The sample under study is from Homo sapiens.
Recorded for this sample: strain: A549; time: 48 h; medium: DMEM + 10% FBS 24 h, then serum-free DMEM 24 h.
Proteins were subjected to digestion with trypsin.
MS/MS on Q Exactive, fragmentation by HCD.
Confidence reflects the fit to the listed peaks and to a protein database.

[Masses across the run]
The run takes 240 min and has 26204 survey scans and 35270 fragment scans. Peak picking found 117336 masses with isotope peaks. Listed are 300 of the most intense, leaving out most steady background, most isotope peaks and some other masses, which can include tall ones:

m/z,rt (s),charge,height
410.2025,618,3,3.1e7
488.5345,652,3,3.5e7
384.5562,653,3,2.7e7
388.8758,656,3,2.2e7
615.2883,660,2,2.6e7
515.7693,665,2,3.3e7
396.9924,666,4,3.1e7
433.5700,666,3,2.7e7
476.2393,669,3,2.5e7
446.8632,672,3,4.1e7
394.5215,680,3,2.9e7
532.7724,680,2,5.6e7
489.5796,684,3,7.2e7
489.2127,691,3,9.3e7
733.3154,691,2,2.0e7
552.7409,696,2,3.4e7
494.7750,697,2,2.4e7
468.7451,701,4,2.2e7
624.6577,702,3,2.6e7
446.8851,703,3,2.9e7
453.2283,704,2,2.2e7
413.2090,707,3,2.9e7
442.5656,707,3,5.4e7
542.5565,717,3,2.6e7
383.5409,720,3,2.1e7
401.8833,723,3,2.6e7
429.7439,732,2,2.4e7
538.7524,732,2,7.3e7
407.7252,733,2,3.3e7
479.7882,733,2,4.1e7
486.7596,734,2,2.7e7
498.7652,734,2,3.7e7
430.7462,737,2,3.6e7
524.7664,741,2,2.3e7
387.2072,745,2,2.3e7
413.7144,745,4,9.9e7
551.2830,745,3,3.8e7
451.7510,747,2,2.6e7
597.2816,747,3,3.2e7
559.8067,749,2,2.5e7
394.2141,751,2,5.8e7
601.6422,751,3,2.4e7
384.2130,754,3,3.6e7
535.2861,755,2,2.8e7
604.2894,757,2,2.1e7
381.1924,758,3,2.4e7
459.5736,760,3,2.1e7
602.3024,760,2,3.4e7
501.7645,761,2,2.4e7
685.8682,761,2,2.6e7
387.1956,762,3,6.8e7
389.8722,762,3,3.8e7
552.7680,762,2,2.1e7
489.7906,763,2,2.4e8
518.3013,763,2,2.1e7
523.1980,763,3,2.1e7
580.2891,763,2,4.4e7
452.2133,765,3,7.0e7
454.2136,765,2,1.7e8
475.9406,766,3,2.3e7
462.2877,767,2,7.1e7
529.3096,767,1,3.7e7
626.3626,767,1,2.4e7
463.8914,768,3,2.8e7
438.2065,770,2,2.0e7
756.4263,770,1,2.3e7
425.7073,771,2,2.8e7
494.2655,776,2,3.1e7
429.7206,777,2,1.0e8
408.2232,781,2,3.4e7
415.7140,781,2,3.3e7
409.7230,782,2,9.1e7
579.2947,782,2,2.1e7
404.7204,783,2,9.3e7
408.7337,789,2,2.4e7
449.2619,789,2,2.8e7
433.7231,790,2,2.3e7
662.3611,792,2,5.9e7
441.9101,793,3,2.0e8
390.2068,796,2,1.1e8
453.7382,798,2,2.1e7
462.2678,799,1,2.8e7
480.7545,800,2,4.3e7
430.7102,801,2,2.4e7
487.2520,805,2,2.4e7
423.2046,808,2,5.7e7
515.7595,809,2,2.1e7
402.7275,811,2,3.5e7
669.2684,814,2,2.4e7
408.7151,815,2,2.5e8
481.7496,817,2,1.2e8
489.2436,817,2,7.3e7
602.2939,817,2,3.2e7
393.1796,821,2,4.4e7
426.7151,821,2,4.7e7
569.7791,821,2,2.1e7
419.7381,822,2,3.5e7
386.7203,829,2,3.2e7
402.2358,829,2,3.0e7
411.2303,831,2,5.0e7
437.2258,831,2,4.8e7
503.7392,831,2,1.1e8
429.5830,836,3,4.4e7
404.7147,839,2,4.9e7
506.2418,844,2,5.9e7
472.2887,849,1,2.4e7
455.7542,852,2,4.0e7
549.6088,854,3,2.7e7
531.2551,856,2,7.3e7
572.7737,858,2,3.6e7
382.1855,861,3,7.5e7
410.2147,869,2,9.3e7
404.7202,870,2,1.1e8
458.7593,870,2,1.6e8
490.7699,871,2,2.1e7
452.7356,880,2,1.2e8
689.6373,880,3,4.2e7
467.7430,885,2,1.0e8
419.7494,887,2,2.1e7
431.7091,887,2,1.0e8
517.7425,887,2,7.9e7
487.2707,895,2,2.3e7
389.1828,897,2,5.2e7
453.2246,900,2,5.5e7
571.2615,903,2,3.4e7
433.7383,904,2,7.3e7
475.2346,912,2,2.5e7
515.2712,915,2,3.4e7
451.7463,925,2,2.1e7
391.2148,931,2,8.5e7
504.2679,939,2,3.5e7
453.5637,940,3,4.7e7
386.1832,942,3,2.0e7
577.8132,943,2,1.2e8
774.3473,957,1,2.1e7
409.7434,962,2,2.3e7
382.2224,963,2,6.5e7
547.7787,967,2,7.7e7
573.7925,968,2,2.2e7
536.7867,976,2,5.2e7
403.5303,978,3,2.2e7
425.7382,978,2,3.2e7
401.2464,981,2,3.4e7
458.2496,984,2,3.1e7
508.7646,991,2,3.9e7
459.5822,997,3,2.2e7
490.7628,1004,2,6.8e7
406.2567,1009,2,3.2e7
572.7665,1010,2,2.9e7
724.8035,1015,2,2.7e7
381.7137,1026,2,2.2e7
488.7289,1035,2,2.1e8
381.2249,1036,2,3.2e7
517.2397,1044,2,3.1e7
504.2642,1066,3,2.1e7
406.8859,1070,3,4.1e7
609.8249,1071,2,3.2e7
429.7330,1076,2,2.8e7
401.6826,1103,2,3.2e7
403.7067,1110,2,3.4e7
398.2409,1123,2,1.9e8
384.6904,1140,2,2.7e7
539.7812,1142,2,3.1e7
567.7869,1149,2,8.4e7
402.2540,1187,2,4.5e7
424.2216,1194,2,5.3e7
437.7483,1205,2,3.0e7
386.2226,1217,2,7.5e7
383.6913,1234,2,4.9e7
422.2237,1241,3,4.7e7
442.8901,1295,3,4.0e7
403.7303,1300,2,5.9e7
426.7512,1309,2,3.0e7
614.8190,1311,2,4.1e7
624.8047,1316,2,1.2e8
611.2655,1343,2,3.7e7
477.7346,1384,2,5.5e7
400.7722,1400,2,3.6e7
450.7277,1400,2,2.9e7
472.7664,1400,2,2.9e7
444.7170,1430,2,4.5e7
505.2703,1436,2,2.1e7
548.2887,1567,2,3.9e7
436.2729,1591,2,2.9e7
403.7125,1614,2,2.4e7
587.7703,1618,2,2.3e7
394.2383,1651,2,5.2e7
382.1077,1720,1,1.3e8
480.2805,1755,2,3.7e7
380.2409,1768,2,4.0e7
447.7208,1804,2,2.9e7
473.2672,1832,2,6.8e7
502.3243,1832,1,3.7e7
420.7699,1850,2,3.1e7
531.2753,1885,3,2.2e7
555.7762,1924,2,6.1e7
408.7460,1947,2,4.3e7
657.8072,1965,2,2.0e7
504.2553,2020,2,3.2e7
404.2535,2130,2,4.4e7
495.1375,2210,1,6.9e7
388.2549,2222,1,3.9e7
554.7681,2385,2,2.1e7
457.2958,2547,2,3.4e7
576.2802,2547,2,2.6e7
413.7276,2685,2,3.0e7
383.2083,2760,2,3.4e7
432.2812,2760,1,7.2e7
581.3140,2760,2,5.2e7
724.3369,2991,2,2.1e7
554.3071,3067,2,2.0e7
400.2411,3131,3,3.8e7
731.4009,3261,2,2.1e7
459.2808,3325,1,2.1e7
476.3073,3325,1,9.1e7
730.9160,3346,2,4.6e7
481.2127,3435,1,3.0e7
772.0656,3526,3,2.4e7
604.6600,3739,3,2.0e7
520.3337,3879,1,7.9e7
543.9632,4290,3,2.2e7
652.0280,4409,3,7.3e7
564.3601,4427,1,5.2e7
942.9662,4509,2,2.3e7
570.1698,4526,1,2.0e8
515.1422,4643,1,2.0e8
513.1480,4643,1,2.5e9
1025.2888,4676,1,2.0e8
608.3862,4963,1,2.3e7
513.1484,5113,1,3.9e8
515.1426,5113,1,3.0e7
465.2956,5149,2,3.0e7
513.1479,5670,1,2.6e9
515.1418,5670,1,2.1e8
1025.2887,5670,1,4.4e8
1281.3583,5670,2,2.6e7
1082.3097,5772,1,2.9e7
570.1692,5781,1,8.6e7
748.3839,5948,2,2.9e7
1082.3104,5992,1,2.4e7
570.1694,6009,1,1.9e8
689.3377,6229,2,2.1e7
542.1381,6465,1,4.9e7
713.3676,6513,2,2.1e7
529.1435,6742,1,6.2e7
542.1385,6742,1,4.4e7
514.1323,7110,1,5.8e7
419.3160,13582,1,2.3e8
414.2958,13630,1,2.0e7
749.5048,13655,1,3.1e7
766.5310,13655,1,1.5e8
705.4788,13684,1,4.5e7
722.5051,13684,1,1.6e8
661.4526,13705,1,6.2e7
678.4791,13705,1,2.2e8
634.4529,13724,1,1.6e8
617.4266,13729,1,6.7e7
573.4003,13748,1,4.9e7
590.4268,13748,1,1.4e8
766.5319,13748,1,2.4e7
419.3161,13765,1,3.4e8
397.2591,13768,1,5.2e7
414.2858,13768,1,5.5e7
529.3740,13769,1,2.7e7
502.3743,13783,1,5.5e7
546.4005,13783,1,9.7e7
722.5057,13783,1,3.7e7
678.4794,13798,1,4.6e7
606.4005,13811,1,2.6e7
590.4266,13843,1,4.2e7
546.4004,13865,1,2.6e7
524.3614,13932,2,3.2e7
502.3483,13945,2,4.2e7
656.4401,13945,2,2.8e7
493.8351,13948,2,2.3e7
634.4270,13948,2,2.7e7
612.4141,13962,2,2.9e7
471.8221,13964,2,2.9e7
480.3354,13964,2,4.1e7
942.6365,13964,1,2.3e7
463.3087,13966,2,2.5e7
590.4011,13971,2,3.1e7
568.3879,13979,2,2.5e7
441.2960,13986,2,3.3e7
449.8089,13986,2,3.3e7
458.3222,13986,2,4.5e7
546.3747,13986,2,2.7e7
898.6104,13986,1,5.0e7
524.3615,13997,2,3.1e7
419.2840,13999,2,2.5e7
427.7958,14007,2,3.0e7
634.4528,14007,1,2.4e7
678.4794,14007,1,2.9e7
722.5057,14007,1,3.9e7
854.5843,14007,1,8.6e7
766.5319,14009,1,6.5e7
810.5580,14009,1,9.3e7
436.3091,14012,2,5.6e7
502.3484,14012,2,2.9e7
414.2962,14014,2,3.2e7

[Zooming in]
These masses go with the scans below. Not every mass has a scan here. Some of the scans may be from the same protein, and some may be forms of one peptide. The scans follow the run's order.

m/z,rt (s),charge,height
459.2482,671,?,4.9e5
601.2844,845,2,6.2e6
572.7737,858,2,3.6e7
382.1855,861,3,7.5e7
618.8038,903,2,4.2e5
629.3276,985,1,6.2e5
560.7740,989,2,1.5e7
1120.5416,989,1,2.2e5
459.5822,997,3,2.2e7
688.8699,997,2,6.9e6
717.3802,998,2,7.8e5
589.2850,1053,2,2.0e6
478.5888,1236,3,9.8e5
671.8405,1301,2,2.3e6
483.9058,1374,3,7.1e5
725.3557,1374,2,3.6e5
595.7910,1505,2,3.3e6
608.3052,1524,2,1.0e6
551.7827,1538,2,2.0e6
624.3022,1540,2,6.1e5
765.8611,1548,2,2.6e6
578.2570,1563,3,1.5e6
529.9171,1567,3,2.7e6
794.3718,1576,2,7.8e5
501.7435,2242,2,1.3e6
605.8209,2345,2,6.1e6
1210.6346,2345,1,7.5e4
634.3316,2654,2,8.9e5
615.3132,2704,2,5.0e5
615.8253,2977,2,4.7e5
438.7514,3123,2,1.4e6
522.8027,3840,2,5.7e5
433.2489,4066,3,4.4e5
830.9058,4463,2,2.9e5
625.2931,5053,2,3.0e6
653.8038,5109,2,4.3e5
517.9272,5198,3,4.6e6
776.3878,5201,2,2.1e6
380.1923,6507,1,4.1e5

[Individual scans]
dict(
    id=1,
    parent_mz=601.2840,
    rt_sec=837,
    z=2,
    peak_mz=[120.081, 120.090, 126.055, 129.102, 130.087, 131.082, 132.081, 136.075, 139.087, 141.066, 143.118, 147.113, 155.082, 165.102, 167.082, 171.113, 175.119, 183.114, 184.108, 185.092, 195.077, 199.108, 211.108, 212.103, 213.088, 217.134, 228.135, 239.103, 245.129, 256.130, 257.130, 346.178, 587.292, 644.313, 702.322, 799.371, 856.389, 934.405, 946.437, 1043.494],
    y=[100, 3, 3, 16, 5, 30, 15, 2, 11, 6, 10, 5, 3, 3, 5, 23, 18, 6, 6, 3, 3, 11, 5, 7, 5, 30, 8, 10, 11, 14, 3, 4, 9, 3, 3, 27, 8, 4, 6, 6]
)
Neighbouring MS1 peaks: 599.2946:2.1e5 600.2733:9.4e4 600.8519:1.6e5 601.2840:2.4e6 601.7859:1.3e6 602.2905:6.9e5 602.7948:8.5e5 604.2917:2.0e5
ID: [Carbamidomethyl]-TPFPDSSTHR
Reliability: 0.80
Source protein: Plasminogen activator inhibitor 1 (SERPINE1, P05121), if the peptide is right
Peak annotations: 120.08 = immonium F, 131.08 = a1, 175.12 = y1, 185.09 = int(PD-CO), 213.09 = int(PD), 217.13 = int(PF-CO), 228.14 = a2, 245.13 = int(PF), 256.13 = b2, 587.29 = y5, 799.37 = y7, 946.44 = y8, 1043.49 = y9

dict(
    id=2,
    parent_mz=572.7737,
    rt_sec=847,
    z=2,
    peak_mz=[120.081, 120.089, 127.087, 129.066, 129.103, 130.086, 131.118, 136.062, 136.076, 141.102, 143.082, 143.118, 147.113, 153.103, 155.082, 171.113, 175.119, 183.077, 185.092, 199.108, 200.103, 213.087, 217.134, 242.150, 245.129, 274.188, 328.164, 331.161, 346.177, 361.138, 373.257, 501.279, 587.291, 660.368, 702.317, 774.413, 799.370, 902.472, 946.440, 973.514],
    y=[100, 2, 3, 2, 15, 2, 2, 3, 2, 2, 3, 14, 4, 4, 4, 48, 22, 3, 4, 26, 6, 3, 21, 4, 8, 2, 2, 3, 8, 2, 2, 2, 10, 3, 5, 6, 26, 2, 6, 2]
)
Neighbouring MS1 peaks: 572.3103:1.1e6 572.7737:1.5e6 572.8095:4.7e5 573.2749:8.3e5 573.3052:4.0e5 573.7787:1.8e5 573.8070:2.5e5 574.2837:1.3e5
ID: TPFPDSSTHR
Reliability: 0.99
Source protein: Plasminogen activator inhibitor 1 (SERPINE1, P05121)
Peak annotations: 120.08 = immonium F, 171.11 = a2, 175.12 = y1, 185.09 = int(PD-CO), 199.11 = b2, 213.09 = int(PD), 217.13 = int(PF-CO), 245.13 = int(PF), 328.16 = b3-H2O, 346.18 = b3, 587.29 = y5, 702.32 = y6, 799.37 = y7, 946.44 = y8

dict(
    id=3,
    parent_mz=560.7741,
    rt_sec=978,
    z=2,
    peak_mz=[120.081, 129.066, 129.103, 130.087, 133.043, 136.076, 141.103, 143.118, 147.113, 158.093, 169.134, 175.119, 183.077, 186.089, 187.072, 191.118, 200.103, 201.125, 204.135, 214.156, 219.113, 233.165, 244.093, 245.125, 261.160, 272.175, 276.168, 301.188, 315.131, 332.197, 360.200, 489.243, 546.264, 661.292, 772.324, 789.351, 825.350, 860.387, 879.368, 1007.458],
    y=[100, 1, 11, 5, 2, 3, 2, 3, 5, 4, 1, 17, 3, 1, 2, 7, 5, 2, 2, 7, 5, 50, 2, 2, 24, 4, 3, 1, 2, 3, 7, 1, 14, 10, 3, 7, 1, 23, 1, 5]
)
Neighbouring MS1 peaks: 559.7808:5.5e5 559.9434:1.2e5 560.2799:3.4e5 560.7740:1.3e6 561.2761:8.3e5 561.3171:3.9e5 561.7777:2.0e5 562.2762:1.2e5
ID: IFAQDGEGQR
Reliability: 0.99
Source protein: Filamin-B (FLNB, O75369)
Peak annotations: 120.08 = immonium F, 158.09 = y1-NH3, 175.12 = y1, 186.09 = int(GQ), 187.07 = int(GE), 191.12 = int(FA-CO), 200.10 = int(AQ), 219.11 = int(FA), 233.17 = a2, 244.09 = int(QD), 261.16 = b2, 315.13 = int(AQD), 332.20 = b3, 360.20 = y3, 489.24 = y4, 546.26 = y5, 661.29 = y6, 772.32 = y7-NH3, 789.35 = y7, 860.39 = y8, 1007.46 = y9

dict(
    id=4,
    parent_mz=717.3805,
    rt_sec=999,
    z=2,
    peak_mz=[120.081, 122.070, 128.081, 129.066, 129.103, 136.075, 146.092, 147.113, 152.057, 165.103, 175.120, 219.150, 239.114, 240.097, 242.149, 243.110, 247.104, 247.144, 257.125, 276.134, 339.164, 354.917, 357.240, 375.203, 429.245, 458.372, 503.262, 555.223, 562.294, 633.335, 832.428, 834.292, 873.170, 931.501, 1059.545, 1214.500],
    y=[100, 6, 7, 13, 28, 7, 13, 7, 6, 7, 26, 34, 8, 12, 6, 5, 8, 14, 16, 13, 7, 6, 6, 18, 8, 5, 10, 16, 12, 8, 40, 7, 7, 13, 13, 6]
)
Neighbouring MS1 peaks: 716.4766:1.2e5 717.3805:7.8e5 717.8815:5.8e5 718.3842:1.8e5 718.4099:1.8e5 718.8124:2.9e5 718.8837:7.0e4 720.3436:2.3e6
ID: VFQQVAQASKD[Carbamidomethyl]R
Reliability: 0.40
Alternative assignments: VFQQVAQASK[Carbamidomethyl]DR (0.30)
Source protein: Plasminogen activator inhibitor 1 (SERPINE1, P05121), if the peptide is right
Peak annotations for the first candidate: 120.08 = immonium F, 175.12 = y1, 219.15 = a2, 247.14 = b2, 257.13 = int(QQ), 276.13 = int(FQ), 375.20 = b3, 503.26 = b4, 562.29 = y4, 633.34 = y5, 832.43 = y7, 931.50 = y8, 1059.55 = y9

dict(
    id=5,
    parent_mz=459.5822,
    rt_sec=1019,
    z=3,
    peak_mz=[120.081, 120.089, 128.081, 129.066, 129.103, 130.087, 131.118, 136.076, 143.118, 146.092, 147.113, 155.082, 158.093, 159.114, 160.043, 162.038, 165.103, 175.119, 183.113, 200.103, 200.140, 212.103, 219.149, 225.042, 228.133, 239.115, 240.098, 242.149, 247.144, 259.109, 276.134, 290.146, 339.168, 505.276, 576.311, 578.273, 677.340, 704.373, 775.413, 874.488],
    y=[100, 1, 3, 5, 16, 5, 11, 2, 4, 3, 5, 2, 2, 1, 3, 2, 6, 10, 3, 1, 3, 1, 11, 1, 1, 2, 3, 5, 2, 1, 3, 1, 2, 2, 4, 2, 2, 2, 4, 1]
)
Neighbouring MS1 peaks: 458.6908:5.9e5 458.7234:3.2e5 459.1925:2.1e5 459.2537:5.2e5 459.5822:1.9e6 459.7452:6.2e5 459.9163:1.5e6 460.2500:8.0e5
ID: VFQQVAQASKDR
Reliability: 0.99
Source protein: Plasminogen activator inhibitor 1 (SERPINE1, P05121)
Peak annotations: 120.08 = immonium F, 158.09 = y1-NH3, 175.12 = y1, 200.10 = int(AQ), 200.14 = int(QV-CO), 219.15 = a2, 228.13 = int(QV), 247.14 = b2, 276.13 = int(FQ), 290.15 = y2, 505.28 = y4, 576.31 = y5, 704.37 = y6, 775.41 = y7, 874.49 = y8

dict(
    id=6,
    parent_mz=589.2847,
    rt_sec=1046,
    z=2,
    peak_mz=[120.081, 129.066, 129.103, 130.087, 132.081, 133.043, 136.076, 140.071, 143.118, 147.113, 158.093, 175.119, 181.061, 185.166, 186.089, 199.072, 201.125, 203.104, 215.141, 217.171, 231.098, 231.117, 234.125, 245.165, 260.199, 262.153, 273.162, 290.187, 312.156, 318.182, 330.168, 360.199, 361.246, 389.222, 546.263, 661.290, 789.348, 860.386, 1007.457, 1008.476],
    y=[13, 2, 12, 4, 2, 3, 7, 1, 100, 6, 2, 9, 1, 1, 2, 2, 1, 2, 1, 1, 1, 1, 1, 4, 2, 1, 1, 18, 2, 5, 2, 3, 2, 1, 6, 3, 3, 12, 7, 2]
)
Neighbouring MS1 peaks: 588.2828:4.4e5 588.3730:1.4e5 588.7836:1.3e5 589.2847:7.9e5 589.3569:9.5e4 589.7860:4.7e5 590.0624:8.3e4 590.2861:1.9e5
Against scan 3, this peptide measures about 57.02 Da heavier. The peaks in common include scan 3's y1, y3, y5, y6, y7, y8 and y9. Shifted by that mass: that scan's b2 to 318.18, b3 to 389.22.
ID: [Carbamidomethyl]-IFAQDGEGQR
Reliability: 0.90
Source protein: Filamin-B (FLNB, O75369)
Peak annotations: 120.08 = immonium F, 143.12 = a1, 158.09 = y1-NH3, 175.12 = y1, 186.09 = int(GQ), 290.19 = a2, 318.18 = b2, 360.20 = y3, 389.22 = b3, 546.26 = y5, 661.29 = y6, 789.35 = y7, 860.39 = y8, 1007.46 = y9

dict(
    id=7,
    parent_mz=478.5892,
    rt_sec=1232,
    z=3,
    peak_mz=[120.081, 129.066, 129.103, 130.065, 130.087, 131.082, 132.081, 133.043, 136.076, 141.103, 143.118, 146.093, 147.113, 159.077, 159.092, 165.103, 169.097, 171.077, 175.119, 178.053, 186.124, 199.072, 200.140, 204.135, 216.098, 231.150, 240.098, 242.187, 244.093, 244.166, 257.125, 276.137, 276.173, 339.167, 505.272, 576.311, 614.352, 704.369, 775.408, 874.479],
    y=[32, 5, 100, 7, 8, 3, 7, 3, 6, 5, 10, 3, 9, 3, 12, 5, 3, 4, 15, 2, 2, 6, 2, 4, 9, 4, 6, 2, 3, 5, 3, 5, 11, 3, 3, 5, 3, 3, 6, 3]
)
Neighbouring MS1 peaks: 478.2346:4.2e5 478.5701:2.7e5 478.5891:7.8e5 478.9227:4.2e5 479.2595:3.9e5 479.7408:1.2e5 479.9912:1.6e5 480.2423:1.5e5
Against scan 5, the neutral mass is about 57.02 Da heavier. The peaks in common include that scan's y1, y4, y5, y6, y7 and y8.
ID: [Carbamidomethyl]-VFQQVAQASKDR
Reliability: 0.70
Source protein: Plasminogen activator inhibitor 1 (SERPINE1, P05121), if the peptide is right
Peak annotations: 120.08 = immonium F, 129.10 = a1, 131.08 = int(AS-CO), 159.08 = int(AS), 175.12 = y1, 257.13 = int(QQ), 276.14 = int(FQ), 276.17 = a2, 505.27 = y4, 576.31 = y5, 704.37 = y6, 775.41 = y7, 874.48 = y8

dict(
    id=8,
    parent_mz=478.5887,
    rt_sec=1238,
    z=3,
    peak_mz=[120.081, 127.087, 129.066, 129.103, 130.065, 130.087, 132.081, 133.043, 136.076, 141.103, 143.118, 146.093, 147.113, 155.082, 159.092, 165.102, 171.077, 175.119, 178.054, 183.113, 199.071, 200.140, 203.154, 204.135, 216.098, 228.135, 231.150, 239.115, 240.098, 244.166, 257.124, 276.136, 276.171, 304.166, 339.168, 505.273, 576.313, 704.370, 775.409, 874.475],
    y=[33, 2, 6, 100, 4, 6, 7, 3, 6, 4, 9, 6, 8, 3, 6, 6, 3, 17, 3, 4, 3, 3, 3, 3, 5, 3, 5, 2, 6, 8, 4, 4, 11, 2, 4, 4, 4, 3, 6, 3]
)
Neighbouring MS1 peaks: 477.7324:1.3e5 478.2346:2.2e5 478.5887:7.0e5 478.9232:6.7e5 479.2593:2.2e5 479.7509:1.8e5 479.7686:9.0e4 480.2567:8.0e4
Against scan 5, the neutral mass is about 57.02 Da heavier. Recurring here: scan 5's y1, y4, y5, y6, y7 and y8. Moved by the same mass: that scan's b2 to 304.17.
ID: [Carbamidomethyl]-VFQQVAQASKDR
Reliability: 0.70
Source protein: Plasminogen activator inhibitor 1 (SERPINE1, P05121), if the peptide is right
Peak annotations: 120.08 = immonium F, 129.10 = a1, 175.12 = y1, 200.14 = int(QV-CO), 228.14 = int(QV), 257.12 = int(QQ), 276.14 = int(FQ), 276.17 = a2, 304.17 = b2, 505.27 = y4, 576.31 = y5, 704.37 = y6, 775.41 = y7, 874.48 = y8

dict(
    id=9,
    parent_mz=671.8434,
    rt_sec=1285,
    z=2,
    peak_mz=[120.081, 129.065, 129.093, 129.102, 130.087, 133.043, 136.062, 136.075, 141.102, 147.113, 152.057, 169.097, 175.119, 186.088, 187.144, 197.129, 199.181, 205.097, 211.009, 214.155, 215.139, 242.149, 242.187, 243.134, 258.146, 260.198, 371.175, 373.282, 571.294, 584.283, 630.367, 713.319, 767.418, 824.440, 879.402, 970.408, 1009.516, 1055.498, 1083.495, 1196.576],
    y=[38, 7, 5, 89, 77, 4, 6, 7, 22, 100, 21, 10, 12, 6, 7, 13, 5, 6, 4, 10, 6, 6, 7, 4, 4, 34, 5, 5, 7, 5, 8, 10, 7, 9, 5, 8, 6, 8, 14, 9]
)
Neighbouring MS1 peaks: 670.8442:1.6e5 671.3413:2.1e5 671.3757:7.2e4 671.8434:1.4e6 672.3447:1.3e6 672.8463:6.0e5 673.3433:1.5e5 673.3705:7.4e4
ID: APSGRDEPC[Carbamidomethyl]LLK
Reliability: 0.99
Source protein: Filamin-B (FLNB, O75369)
Peak annotations: 129.10 = y1-H2O, 130.09 = y1-NH3, 133.04 = immonium C(cam), 141.10 = a2, 147.11 = y1, 169.10 = b2, 242.19 = y2-H2O, 260.20 = y2, 371.18 = int(PC[Carbamidomethyl]L), 373.28 = y3, 584.28 = b6, 630.37 = y5, 713.32 = b7, 970.41 = b9, 1055.50 = a10, 1083.50 = b10, 1196.58 = b11
Likely also present: FGQGGAGPVGGQGPR, 2+, precursor 671.34. Ions: 175.12 = y1, 205.10 = b2, 571.29 = y6, 767.42 = y8, 824.44 = y9, 1009.52 = y12

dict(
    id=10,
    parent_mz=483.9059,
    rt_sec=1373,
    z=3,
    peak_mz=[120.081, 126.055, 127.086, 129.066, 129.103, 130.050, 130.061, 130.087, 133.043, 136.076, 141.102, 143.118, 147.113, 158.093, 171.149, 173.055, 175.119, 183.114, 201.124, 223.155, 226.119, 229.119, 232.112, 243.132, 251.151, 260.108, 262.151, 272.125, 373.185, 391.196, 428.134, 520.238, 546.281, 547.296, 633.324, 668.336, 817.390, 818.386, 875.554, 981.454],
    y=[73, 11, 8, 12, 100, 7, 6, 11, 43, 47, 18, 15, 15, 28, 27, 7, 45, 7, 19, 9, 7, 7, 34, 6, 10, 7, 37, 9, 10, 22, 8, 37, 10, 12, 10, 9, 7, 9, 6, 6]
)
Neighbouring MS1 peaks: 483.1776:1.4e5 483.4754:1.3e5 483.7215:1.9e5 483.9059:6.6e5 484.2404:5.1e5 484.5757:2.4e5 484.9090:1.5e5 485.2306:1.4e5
ID: KLMNTNDLEESR
Reliability: 0.90
Source protein: Legumain (LGMN, Q99538)
Peak annotations: 158.09 = y1-NH3, 175.12 = y1, 262.15 = y2, 373.19 = y3-H2O, 391.20 = y3, 520.24 = y4, 633.32 = y5, 817.39 = b7

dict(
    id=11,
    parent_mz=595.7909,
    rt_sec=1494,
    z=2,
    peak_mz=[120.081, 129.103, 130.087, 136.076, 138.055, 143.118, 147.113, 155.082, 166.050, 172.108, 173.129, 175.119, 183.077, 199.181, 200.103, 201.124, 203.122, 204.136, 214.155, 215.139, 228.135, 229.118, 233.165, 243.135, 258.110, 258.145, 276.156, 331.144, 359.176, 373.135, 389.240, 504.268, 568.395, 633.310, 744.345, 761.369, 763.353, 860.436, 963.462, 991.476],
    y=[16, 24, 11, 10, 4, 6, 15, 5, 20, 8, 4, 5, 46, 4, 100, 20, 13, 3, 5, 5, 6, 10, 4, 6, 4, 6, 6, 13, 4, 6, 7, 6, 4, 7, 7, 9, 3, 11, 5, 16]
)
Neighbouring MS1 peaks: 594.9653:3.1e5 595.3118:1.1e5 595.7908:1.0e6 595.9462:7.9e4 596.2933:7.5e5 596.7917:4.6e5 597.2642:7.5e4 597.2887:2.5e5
ID: AQMVQEDLEK
Reliability: 0.99
Source protein: Moesin (MSN, P26038)
Peak annotations: 129.10 = y1-H2O, 130.09 = y1-NH3, 147.11 = y1, 172.11 = a2, 183.08 = b2-NH3, 200.10 = b2, 201.12 = int(DL-CO), 215.14 = int(LE-CO), 228.14 = int(VQ), 229.12 = int(DL), 243.14 = int(LE), 258.11 = int(QE), 258.15 = y2-H2O, 276.16 = y2, 331.14 = b3, 359.18 = int(QMV), 373.14 = int(QED), 389.24 = y3, 504.27 = y4, 633.31 = y5, 744.35 = y6-NH3, 761.37 = y6, 860.44 = y7, 991.48 = y8

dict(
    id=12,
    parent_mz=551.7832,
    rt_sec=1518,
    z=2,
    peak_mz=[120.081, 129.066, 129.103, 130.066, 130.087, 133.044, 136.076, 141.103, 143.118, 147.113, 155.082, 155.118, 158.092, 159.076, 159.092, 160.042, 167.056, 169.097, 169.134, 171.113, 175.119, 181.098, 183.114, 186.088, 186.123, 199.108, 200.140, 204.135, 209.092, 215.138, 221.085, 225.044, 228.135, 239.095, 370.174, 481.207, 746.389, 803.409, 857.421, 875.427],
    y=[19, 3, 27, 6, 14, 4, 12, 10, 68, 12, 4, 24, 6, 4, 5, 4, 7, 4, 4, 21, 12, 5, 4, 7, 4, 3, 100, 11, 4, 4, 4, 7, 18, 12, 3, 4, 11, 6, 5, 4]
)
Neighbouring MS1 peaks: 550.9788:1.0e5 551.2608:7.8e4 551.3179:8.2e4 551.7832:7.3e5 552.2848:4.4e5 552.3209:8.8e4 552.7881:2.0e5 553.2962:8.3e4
ID: [Carbamidomethyl]-GIEPTGNMVK
Reliability: 0.40
Source protein: Filamin-B (FLNB, O75369) (or a close relative), if the peptide is right
Peak annotations: 129.10 = y1-H2O, 130.09 = y1-NH3, 147.11 = y1, 200.14 = a2, 228.14 = b2, 370.17 = int(PTGN), 746.39 = y7, 857.42 = y8-H2O, 875.43 = y8

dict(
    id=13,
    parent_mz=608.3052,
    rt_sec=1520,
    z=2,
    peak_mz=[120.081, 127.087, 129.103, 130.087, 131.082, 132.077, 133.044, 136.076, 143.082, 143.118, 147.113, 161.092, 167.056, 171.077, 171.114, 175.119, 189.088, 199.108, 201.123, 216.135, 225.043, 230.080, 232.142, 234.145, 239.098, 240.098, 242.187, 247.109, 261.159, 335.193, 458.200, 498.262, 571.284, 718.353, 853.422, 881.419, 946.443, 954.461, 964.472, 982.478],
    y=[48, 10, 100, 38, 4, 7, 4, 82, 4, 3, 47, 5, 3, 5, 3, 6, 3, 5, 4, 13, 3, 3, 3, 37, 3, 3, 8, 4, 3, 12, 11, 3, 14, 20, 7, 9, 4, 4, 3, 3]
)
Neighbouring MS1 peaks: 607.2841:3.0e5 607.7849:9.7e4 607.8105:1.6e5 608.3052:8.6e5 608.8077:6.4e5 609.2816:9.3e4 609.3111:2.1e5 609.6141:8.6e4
ID: [Carbamidomethyl]-REDIFYTSK
Reliability: 0.50
Alternative assignments: RE[Carbamidomethyl]DIFYTSK (0.10); RED[Carbamidomethyl]IFYTSK (0.10)
Source protein: Aldo-keto reductase family 1 member C1 (AKR1C1, Q04828) (or a close relative), if the peptide is right
Peak annotations for the first candidate: 120.08 = immonium F, 129.10 = y1-H2O, 130.09 = y1-NH3, 136.08 = immonium Y, 147.11 = y1, 161.09 = int(TS-CO), 171.08 = int(TS-H2O), 189.09 = int(TS), 216.14 = y2-H2O, 234.15 = y2, 261.16 = int(IF), 335.19 = y3, 458.20 = b3, 498.26 = y4, 571.28 = b4, 718.35 = b5, 853.42 = a6, 881.42 = b6

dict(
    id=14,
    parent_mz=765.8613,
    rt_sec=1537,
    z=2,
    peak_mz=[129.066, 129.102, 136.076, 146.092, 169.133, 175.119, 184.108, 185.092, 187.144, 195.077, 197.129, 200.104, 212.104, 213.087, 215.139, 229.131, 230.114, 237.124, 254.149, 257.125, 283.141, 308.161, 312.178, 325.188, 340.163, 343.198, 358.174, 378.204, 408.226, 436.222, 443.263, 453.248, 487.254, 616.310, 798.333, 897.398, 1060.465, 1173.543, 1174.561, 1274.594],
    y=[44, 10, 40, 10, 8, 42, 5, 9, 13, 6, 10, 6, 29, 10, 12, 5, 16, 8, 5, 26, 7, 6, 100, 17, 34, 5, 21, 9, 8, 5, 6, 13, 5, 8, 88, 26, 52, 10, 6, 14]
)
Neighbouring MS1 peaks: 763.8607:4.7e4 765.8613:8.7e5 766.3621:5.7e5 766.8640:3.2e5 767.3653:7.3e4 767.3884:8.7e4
ID: GAQTLYVPNC[Carbamidomethyl]DHR
Reliability: 0.99
Source protein: Insulin-like growth factor-binding protein 6 (IGFBP6, P24592)
Peak annotations: 129.07 = b2, 136.08 = immonium Y, 169.13 = int(VP-CO), 175.12 = y1, 184.11 = int(PN-CO), 187.14 = int(TL-CO), 197.13 = int(VP), 200.10 = int(AQ), 212.10 = int(PN), 215.14 = int(TL), 229.13 = a3, 230.11 = int(QT), 257.13 = b3, 312.18 = y2, 325.19 = int(QTL-H2O), 340.16 = b4-H2O, 343.20 = int(QTL), 358.17 = b4, 378.20 = int(TLY), 453.25 = b5-H2O, 616.31 = b6-H2O, 798.33 = y6, 897.40 = y7, 1060.47 = y8, 1173.54 = y9, 1274.59 = y10

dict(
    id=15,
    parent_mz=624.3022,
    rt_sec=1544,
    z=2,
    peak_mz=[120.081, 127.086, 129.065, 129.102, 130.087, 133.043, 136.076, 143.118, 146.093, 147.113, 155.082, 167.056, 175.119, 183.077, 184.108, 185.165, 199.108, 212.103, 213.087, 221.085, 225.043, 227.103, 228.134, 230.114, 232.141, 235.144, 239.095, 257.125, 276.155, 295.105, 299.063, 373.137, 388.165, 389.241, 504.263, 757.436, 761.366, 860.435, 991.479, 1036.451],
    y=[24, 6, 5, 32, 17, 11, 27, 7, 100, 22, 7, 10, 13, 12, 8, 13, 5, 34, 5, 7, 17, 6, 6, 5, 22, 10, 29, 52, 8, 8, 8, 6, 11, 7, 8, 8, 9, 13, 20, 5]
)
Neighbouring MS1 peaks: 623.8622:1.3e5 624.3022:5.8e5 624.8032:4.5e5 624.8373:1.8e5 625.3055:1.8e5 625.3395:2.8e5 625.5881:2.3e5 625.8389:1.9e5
Against scan 11, the neutral mass is about 57.02 Da heavier. The peaks in common include that scan's y1, y2, y3, y4, y6, y7 and y8. Shifted by that mass: that scan's b2 to 257.13, b3 to 388.17.
ID: [Carbamidomethyl]-AQMVQEDLEK
Reliability: 0.85
Source protein: Moesin (MSN, P26038)
Peak annotations: 129.07 = b1, 129.10 = y1-H2O, 130.09 = y1-NH3, 147.11 = y1, 257.13 = b2, 276.16 = y2, 373.14 = int(QED), 388.17 = b3, 389.24 = y3, 504.26 = y4, 761.37 = y6, 860.44 = y7, 991.48 = y8

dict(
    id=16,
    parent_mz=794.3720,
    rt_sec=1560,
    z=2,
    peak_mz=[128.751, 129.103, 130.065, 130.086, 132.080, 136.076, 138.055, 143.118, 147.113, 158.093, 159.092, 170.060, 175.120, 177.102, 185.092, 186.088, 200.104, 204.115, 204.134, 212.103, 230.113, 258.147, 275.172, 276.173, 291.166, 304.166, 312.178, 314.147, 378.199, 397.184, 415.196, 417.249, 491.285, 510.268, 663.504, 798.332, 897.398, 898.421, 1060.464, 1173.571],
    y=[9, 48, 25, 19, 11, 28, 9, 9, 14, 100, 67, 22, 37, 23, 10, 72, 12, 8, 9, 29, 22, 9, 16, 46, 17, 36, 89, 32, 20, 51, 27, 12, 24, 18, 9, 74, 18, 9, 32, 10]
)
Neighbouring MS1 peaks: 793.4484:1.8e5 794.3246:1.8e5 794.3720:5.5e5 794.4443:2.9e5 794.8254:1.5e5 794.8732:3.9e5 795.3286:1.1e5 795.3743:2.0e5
Against scan 14, the neutral mass is about 57.02 Da heavier. The peaks in common include scan 14's y1, y2, y6, y7 and y8. Shifted by that mass: that scan's b2 to 186.09, b3 to 314.15, b4 to 415.20.
ID: [Carbamidomethyl]-GAQTLYVPNC[Carbamidomethyl]DHR
Reliability: 0.70
Source protein: Insulin-like growth factor-binding protein 6 (IGFBP6, P24592), if the peptide is right
Peak annotations: 136.08 = immonium Y, 158.09 = a2, 175.12 = y1, 186.09 = b2, 200.10 = int(AQ), 212.10 = int(PN), 230.11 = int(QT), 312.18 = y2, 314.15 = b3, 397.18 = b4-H2O, 415.20 = b4, 510.27 = b5-H2O, 798.33 = y6, 897.40 = y7, 1060.46 = y8

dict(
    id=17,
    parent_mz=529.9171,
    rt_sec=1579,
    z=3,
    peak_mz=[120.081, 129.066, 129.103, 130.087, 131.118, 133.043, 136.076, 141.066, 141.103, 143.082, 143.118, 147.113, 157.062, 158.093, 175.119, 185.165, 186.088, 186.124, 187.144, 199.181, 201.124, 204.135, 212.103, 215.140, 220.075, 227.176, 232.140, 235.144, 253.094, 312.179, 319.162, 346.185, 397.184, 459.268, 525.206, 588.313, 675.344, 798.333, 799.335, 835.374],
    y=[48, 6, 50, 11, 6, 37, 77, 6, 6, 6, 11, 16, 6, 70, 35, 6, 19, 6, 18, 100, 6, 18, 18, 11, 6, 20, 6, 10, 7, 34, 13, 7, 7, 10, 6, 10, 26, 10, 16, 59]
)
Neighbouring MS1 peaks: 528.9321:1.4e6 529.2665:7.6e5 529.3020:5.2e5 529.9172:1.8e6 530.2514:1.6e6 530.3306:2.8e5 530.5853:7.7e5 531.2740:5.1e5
ID: [Carbamidomethyl]-GAQTLYVPNC[Carbamidomethyl]DHR
Reliability: 0.30
Source protein: Insulin-like growth factor-binding protein 6 (IGFBP6, P24592), if the peptide is right
Peak annotations: 133.04 = immonium C(cam), 136.08 = immonium Y, 158.09 = a2, 175.12 = y1, 186.09 = b2, 312.18 = y2, 397.18 = b4-H2O, 798.33 = y6

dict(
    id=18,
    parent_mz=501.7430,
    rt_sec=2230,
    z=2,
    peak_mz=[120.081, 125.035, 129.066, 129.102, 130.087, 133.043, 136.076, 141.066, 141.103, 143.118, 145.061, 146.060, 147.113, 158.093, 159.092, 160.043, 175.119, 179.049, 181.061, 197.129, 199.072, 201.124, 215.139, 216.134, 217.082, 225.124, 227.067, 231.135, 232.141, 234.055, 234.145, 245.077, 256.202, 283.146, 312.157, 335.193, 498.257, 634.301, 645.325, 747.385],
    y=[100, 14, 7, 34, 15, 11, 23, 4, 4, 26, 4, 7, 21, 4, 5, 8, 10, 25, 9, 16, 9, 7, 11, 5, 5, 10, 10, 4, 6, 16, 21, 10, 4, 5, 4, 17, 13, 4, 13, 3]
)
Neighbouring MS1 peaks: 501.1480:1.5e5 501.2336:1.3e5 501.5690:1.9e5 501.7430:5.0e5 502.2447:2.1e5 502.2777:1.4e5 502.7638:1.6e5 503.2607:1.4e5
ID: EDIFYTSK
Reliability: 0.99
Source protein: Aldo-keto reductase family 1 member C1 (AKR1C1, Q04828) (or a close relative)
Peak annotations: 120.08 = immonium F, 129.10 = y1-H2O, 130.09 = y1-NH3, 136.08 = immonium Y, 147.11 = y1, 216.13 = y2-H2O, 217.08 = a2, 227.07 = b2-H2O, 234.15 = y2, 245.08 = b2, 335.19 = y3, 498.26 = y4, 645.33 = y5

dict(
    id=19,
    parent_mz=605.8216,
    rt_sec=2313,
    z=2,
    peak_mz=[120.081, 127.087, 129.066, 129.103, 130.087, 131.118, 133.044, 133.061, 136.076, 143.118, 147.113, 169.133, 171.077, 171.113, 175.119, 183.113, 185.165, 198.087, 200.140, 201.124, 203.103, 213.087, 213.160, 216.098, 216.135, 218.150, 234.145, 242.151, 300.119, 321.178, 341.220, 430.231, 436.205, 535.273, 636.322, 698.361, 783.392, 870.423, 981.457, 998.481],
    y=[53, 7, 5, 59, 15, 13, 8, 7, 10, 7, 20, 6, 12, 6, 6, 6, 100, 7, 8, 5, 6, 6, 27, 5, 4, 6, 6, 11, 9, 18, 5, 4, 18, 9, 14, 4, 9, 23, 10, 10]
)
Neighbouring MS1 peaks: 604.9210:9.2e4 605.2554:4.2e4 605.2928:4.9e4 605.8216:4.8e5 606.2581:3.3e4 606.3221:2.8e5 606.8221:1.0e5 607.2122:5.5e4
ID: VLQSFTVDSSK
Reliability: 0.99
Source protein: Filamin-B (FLNB, O75369)
Peak annotations: 120.08 = immonium F, 129.10 = y1-H2O, 130.09 = y1-NH3, 147.11 = y1, 183.11 = int(TV-H2O), 185.17 = a2, 198.09 = int(QS-H2O), 201.12 = int(TV), 213.16 = b2, 216.10 = int(QS), 216.14 = y2-H2O, 234.15 = y2, 242.15 = int(LQ), 321.18 = y3, 341.22 = b3, 436.21 = y4, 535.27 = y5, 636.32 = y6, 783.39 = y7, 870.42 = y8, 981.46 = y9-NH3, 998.48 = y9

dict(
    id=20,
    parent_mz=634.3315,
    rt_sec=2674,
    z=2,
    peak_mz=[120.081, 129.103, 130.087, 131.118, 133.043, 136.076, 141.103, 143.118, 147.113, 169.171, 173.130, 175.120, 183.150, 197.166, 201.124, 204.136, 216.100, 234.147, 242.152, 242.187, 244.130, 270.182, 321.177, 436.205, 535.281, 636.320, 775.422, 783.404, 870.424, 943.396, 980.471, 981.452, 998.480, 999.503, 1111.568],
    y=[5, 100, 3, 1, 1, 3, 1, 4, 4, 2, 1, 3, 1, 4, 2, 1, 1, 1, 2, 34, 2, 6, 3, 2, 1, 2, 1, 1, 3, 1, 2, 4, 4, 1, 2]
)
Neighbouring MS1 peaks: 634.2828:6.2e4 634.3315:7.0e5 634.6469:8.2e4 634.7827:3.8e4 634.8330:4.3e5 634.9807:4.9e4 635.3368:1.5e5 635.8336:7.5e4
Compared with scan 19, this peptide measures about 57.02 Da heavier. The peaks in common include scan 19's y1, y2, y3, y4, y6, y8 and y9. Moved by the same mass: that scan's b2 to 270.18.
ID: [Carbamidomethyl]-VLQSFTVDSSK
Reliability: 0.85
Source protein: Filamin-B (FLNB, O75369)
Peak annotations: 120.08 = immonium F, 129.10 = a1, 130.09 = y1-NH3, 147.11 = y1, 173.13 = int(TV-CO), 201.12 = int(TV), 216.10 = int(QS), 234.15 = y2, 242.15 = int(LQ), 242.19 = a2, 270.18 = b2, 321.18 = y3, 436.21 = y4, 636.32 = y6, 870.42 = y8, 980.47 = y9-H2O, 981.45 = y9-NH3, 998.48 = y9, 1111.57 = y10

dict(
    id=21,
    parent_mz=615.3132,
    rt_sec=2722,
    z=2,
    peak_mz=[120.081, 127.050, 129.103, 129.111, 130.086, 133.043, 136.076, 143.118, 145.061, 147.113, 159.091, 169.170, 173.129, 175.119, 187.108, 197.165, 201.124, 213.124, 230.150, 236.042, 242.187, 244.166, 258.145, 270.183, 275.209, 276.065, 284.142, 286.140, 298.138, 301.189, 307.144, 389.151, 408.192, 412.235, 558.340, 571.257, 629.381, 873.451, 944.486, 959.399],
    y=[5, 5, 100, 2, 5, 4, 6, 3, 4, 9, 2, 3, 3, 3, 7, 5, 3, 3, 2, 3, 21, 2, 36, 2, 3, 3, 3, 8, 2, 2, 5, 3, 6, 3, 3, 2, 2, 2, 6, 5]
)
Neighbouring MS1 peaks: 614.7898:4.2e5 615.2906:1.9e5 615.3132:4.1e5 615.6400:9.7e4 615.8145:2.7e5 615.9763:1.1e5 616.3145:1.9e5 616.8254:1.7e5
ID: [Carbamidomethyl]-DLAEDAPWKK
Reliability: 0.65
Alternative assignments: D[Carbamidomethyl]LAEDAPWKK (0.05)
Source protein: Filamin-B (FLNB, O75369) (or a close relative), if the peptide is right
Peak annotations for the first candidate: 129.10 = y1-H2O, 130.09 = y1-NH3, 145.06 = a1, 147.11 = y1, 159.09 = immonium W, 258.15 = a2, 275.21 = y2, 286.14 = b2, 412.24 = int(PWK), 558.34 = y4, 629.38 = y5, 873.45 = y7, 944.49 = y8

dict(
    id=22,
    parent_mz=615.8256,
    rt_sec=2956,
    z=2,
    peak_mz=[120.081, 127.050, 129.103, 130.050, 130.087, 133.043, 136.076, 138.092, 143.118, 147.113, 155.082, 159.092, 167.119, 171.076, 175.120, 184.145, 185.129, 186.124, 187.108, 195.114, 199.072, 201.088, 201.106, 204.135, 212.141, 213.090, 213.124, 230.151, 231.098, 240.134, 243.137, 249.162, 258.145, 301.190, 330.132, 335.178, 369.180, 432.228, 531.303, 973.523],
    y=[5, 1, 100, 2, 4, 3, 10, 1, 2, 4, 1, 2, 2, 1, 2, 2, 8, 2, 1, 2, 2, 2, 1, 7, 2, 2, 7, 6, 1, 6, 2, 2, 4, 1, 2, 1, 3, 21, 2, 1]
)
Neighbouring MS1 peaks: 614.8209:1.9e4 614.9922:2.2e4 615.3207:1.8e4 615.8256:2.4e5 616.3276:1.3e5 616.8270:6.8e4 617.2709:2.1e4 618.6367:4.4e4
ID: [Carbamidomethyl]-VTEAEIVPMGK
Reliability: 0.75
Source protein: Filamin-B (FLNB, O75369), if the peptide is right
Peak annotations: 129.10 = a1, 130.09 = y1-NH3, 147.11 = y1, 186.12 = y2-H2O, 187.11 = y2-NH3, 201.09 = int(EA), 204.14 = y2, 213.09 = int(TE-H2O), 230.15 = a2, 231.10 = int(TE), 240.13 = b2-H2O, 243.14 = int(EI), 258.15 = b2, 330.13 = int(EAE), 335.18 = y3, 369.18 = b3-H2O, 432.23 = y4, 531.30 = y5

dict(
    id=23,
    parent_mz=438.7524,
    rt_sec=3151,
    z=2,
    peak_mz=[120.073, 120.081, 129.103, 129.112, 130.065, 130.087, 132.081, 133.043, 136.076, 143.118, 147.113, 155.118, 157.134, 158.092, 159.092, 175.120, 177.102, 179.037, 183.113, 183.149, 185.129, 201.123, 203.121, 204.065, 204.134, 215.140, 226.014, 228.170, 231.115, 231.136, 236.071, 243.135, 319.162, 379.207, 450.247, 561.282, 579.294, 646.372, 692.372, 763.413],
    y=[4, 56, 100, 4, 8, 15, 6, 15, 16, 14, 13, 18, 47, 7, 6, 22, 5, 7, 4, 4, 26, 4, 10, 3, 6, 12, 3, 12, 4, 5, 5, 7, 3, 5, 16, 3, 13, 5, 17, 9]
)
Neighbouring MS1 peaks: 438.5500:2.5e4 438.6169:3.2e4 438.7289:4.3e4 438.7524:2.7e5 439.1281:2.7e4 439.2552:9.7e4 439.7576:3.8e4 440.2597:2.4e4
ID: LAIEAGFR
Reliability: 0.95
Source protein: Aldo-keto reductase family 1 member C1 (AKR1C1, Q04828) (or a close relative)
Peak annotations: 120.08 = immonium F, 157.13 = a2, 158.09 = y1-NH3, 175.12 = y1, 185.13 = b2, 215.14 = int(IE-CO), 243.14 = int(IE), 379.21 = y3, 450.25 = y4, 561.28 = y5-H2O, 579.29 = y5, 692.37 = y6, 763.41 = y7

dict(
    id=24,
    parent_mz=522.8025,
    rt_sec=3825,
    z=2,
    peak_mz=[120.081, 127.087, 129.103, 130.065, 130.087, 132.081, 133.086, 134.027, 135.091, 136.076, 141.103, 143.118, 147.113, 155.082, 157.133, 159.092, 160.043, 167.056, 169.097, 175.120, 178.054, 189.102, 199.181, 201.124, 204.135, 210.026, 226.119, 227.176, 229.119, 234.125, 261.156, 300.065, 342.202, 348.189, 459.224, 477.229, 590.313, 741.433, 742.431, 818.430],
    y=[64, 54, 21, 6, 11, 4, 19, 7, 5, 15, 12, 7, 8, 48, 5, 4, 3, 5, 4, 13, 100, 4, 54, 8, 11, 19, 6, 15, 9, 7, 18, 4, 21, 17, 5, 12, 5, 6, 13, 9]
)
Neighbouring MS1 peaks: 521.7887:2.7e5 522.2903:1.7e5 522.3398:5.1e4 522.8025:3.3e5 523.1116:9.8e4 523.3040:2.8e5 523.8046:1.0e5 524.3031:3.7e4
ID: unidentified

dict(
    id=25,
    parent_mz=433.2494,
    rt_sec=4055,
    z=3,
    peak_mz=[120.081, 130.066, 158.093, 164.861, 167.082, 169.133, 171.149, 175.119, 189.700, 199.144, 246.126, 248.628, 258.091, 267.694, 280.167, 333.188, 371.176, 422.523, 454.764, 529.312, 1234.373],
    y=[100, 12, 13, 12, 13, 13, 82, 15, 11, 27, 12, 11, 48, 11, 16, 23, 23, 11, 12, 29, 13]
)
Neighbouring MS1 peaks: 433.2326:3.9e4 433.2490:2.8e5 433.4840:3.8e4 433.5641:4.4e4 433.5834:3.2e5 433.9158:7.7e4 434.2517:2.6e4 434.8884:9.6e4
ID: VVPC[Carbamidomethyl]LVTPVTGR
Reliability: 0.90
Source protein: Filamin-B (FLNB, O75369)
Peak annotations: 158.09 = y1-NH3, 171.15 = a2, 175.12 = y1, 199.14 = b2, 333.19 = y3, 371.18 = int(PC[Carbamidomethyl]L), 529.31 = y5

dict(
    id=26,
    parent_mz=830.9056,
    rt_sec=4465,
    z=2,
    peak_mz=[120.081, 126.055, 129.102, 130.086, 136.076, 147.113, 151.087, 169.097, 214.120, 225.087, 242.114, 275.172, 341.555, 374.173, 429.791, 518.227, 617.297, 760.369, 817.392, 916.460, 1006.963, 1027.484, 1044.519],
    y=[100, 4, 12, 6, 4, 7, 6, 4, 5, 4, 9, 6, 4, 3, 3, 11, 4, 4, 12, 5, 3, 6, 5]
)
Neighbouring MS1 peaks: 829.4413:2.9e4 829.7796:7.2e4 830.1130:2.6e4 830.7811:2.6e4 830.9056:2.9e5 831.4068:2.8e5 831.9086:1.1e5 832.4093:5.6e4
ID: [Carbamidomethyl]-SPFEVQVGPEAGMQK
Reliability: 0.70
Source protein: Filamin-B (FLNB, O75369), if the peptide is right
Peak annotations: 120.08 = immonium F, 129.10 = y1-H2O, 130.09 = y1-NH3, 147.11 = y1, 214.12 = a2, 242.11 = b2, 275.17 = y2, 374.17 = int(PFE), 518.23 = b4, 617.30 = b5, 760.37 = y7, 817.39 = y8, 916.46 = y9, 1027.48 = y10-NH3, 1044.52 = y10

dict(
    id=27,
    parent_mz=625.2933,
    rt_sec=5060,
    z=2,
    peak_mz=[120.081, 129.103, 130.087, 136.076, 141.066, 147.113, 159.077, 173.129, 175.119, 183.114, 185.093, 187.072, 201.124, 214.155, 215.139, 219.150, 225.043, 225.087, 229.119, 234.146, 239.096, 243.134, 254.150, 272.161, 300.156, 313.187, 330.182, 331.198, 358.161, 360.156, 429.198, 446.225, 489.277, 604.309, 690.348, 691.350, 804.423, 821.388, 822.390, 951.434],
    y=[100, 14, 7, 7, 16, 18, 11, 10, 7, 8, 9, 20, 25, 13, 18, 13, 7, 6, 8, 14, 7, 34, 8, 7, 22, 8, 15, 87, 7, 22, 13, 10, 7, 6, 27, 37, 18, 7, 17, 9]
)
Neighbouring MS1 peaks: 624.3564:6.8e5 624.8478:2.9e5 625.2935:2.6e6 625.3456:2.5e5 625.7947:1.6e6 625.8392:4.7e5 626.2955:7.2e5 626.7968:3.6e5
ID: ADIEMPFDPSK
Reliability: 0.99
Source protein: Filamin-B (FLNB, O75369)
Peak annotations: 120.08 = immonium F, 129.10 = y1-H2O, 130.09 = y1-NH3, 147.11 = y1, 159.08 = a2, 185.09 = int(PS), 187.07 = b2, 201.12 = int(DI-CO), 215.14 = int(IE-CO), 229.12 = int(DI), 234.15 = y2, 243.13 = int(IE), 272.16 = a3, 300.16 = b3, 313.19 = y3-H2O, 331.20 = y3, 358.16 = int(DIE), 360.16 = int(PFD), 429.20 = b4, 446.23 = y4, 690.35 = y6, 821.39 = y7

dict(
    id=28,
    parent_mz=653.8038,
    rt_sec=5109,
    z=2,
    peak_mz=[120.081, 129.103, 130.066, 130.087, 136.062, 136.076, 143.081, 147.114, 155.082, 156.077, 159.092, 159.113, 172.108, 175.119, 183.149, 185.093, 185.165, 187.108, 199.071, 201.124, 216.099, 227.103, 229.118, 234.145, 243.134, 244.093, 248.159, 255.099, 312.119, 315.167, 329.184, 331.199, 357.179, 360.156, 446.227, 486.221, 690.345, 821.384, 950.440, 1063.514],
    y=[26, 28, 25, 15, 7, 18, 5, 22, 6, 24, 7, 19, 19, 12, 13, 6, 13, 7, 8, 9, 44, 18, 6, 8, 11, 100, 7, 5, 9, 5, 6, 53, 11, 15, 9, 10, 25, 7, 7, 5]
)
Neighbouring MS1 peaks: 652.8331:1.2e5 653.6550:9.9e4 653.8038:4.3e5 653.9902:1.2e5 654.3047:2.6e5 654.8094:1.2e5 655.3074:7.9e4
Compared with scan 27, the neutral mass is about 57.02 Da heavier. Shared peaks include that scan's y1, y2, y3, y4, y6 and y7. Moved by the same mass: scan 27's b2 to 244.09, b3 to 357.18, b4 to 486.22.
ID: [Carbamidomethyl]-ADIEMPFDPSK
Reliability: 0.65
Alternative assignments: AD[Carbamidomethyl]IEMPFDPSK (0.05)
Source protein: Filamin-B (FLNB, O75369), if the peptide is right
Peak annotations for the first candidate: 120.08 = immonium F, 129.10 = y1-H2O, 130.09 = y1-NH3, 147.11 = y1, 185.09 = int(PS), 201.12 = int(DI-CO), 216.10 = a2, 229.12 = int(DI), 234.15 = y2, 243.13 = int(IE), 244.09 = b2, 329.18 = a3, 331.20 = y3, 357.18 = b3, 360.16 = int(PFD), 446.23 = y4, 486.22 = b4, 690.35 = y6, 821.38 = y7, 950.44 = y8, 1063.51 = y9

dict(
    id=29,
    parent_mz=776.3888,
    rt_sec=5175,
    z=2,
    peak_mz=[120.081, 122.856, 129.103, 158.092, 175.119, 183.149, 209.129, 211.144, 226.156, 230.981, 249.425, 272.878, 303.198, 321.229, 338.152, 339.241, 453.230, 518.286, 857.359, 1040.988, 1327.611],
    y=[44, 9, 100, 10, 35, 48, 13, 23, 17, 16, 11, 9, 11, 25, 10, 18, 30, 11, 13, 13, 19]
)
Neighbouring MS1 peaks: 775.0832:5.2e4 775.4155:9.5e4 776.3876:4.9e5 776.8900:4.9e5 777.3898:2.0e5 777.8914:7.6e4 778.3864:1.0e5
ID: KPLENLGMTDMFR
Reliability: 0.90
Source protein: Plasminogen activator inhibitor 1 (SERPINE1, P05121)
Peak annotations: 120.08 = immonium F, 158.09 = y1-NH3, 175.12 = y1, 183.15 = int(PL-CO), 209.13 = b2-NH3, 211.14 = int(PL), 226.16 = b2, 321.23 = b3-H2O, 339.24 = b3, 453.23 = y3

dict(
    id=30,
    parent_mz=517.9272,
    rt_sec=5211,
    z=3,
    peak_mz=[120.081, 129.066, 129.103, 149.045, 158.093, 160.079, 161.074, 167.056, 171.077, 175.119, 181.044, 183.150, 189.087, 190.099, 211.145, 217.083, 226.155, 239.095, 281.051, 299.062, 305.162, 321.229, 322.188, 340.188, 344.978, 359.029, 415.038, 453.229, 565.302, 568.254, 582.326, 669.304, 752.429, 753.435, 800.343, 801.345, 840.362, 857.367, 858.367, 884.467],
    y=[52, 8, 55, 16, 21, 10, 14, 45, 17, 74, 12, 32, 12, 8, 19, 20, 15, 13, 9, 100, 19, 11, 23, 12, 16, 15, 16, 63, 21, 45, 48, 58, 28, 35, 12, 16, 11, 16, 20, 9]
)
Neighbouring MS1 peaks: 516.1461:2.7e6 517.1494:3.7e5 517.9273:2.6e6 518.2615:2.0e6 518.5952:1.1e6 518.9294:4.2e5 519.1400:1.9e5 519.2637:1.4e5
The same neutral mass as scan 29, in a different charge state. The peaks in common include scan 29's b2, y1 and y3.
ID: KPLENLGMTDMFR
Reliability: 0.99
Source protein: Plasminogen activator inhibitor 1 (SERPINE1, P05121)
Peak annotations: 120.08 = immonium F, 158.09 = y1-NH3, 175.12 = y1, 183.15 = int(PL-CO), 189.09 = int(TD-CO), 211.15 = int(PL), 217.08 = int(TD), 226.16 = b2, 305.16 = y2-NH3, 321.23 = b3-H2O, 322.19 = y2, 340.19 = int(PLE), 453.23 = y3, 565.30 = b5-NH3, 568.25 = y4, 582.33 = b5, 669.30 = y5, 752.43 = b7, 800.34 = y6, 857.37 = y7

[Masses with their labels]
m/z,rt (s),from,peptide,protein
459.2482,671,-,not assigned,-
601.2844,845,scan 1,[Carbamidomethyl]-TPFPDSSTHR (uncertain),"SERPINE1, if the peptide is right"
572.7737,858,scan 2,TPFPDSSTHR,SERPINE1
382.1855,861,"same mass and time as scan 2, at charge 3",TPFPDSSTHR,SERPINE1
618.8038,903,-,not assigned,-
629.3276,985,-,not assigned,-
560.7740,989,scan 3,IFAQDGEGQR,FLNB
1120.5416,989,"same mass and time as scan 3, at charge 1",IFAQDGEGQR,FLNB
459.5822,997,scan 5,VFQQVAQASKDR,SERPINE1
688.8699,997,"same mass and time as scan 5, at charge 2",VFQQVAQASKDR,SERPINE1
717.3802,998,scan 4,VFQQVAQASKD[Carbamidomethyl]R (only a guess),"SERPINE1, if the peptide is right"
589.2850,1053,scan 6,[Carbamidomethyl]-IFAQDGEGQR,FLNB
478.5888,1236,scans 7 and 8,[Carbamidomethyl]-VFQQVAQASKDR (uncertain),"SERPINE1, if the peptide is right"
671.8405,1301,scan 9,APSGRDEPC[Carbamidomethyl]LLK,FLNB
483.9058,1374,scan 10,KLMNTNDLEESR,LGMN
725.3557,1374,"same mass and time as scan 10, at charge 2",KLMNTNDLEESR,LGMN
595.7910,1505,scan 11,AQMVQEDLEK,MSN
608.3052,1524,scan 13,[Carbamidomethyl]-REDIFYTSK (uncertain),"AKR1C1 (or a close relative), if the peptide is right"
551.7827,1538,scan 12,[Carbamidomethyl]-GIEPTGNMVK (only a guess),"FLNB (or a close relative), if the peptide is right"
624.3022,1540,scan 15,[Carbamidomethyl]-AQMVQEDLEK,MSN
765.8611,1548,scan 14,GAQTLYVPNC[Carbamidomethyl]DHR,IGFBP6
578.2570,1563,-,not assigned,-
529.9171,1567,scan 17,[Carbamidomethyl]-GAQTLYVPNC[Carbamidomethyl]DHR (only a guess),"IGFBP6, if the peptide is right"
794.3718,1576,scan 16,[Carbamidomethyl]-GAQTLYVPNC[Carbamidomethyl]DHR (uncertain),"IGFBP6, if the peptide is right"
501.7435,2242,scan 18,EDIFYTSK,AKR1C1 (or a close relative)
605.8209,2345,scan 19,VLQSFTVDSSK,FLNB
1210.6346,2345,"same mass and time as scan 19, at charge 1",VLQSFTVDSSK,FLNB
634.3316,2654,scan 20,[Carbamidomethyl]-VLQSFTVDSSK,FLNB
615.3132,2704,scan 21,[Carbamidomethyl]-DLAEDAPWKK (uncertain),"FLNB (or a close relative), if the peptide is right"
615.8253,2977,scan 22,[Carbamidomethyl]-VTEAEIVPMGK (uncertain),"FLNB, if the peptide is right"
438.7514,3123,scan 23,LAIEAGFR,AKR1C1 (or a close relative)
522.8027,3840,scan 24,not assigned,-
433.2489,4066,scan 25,VVPC[Carbamidomethyl]LVTPVTGR,FLNB
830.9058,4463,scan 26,[Carbamidomethyl]-SPFEVQVGPEAGMQK (uncertain),"FLNB, if the peptide is right"
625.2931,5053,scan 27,ADIEMPFDPSK,FLNB
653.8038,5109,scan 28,[Carbamidomethyl]-ADIEMPFDPSK (uncertain),"FLNB, if the peptide is right"
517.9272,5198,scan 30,KPLENLGMTDMFR,SERPINE1
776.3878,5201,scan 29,KPLENLGMTDMFR,SERPINE1
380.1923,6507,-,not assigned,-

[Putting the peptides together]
- Scans 2, 5, 29 and 30: 3 peptides of Plasminogen activator inhibitor 1 (SERPINE1, P05121). These scans cover residues 42-53, 200-209 and 311-323 of its 402 residues. Scans 1, 4, 7 and 8 may belong here too.
- Scans 3, 6, 9, 19, 20, 25 and 27: 5 peptides of Filamin-B (FLNB, O75369). These scans cover residues 682-691, 988-999, 1125-1135, 1439-1449 and 1944-1955 of its 2602 residues. Scans 12, 21, 22, 26 and 28 may belong here too.
- Scans 18 and 23: 2 peptides of Aldo-keto reductase family 1 member C1 (AKR1C1, Q04828). These scans cover residues 40-47 and 77-84 of its 323 residues. Each could also come from a close relative. Scan 13 may belong here too.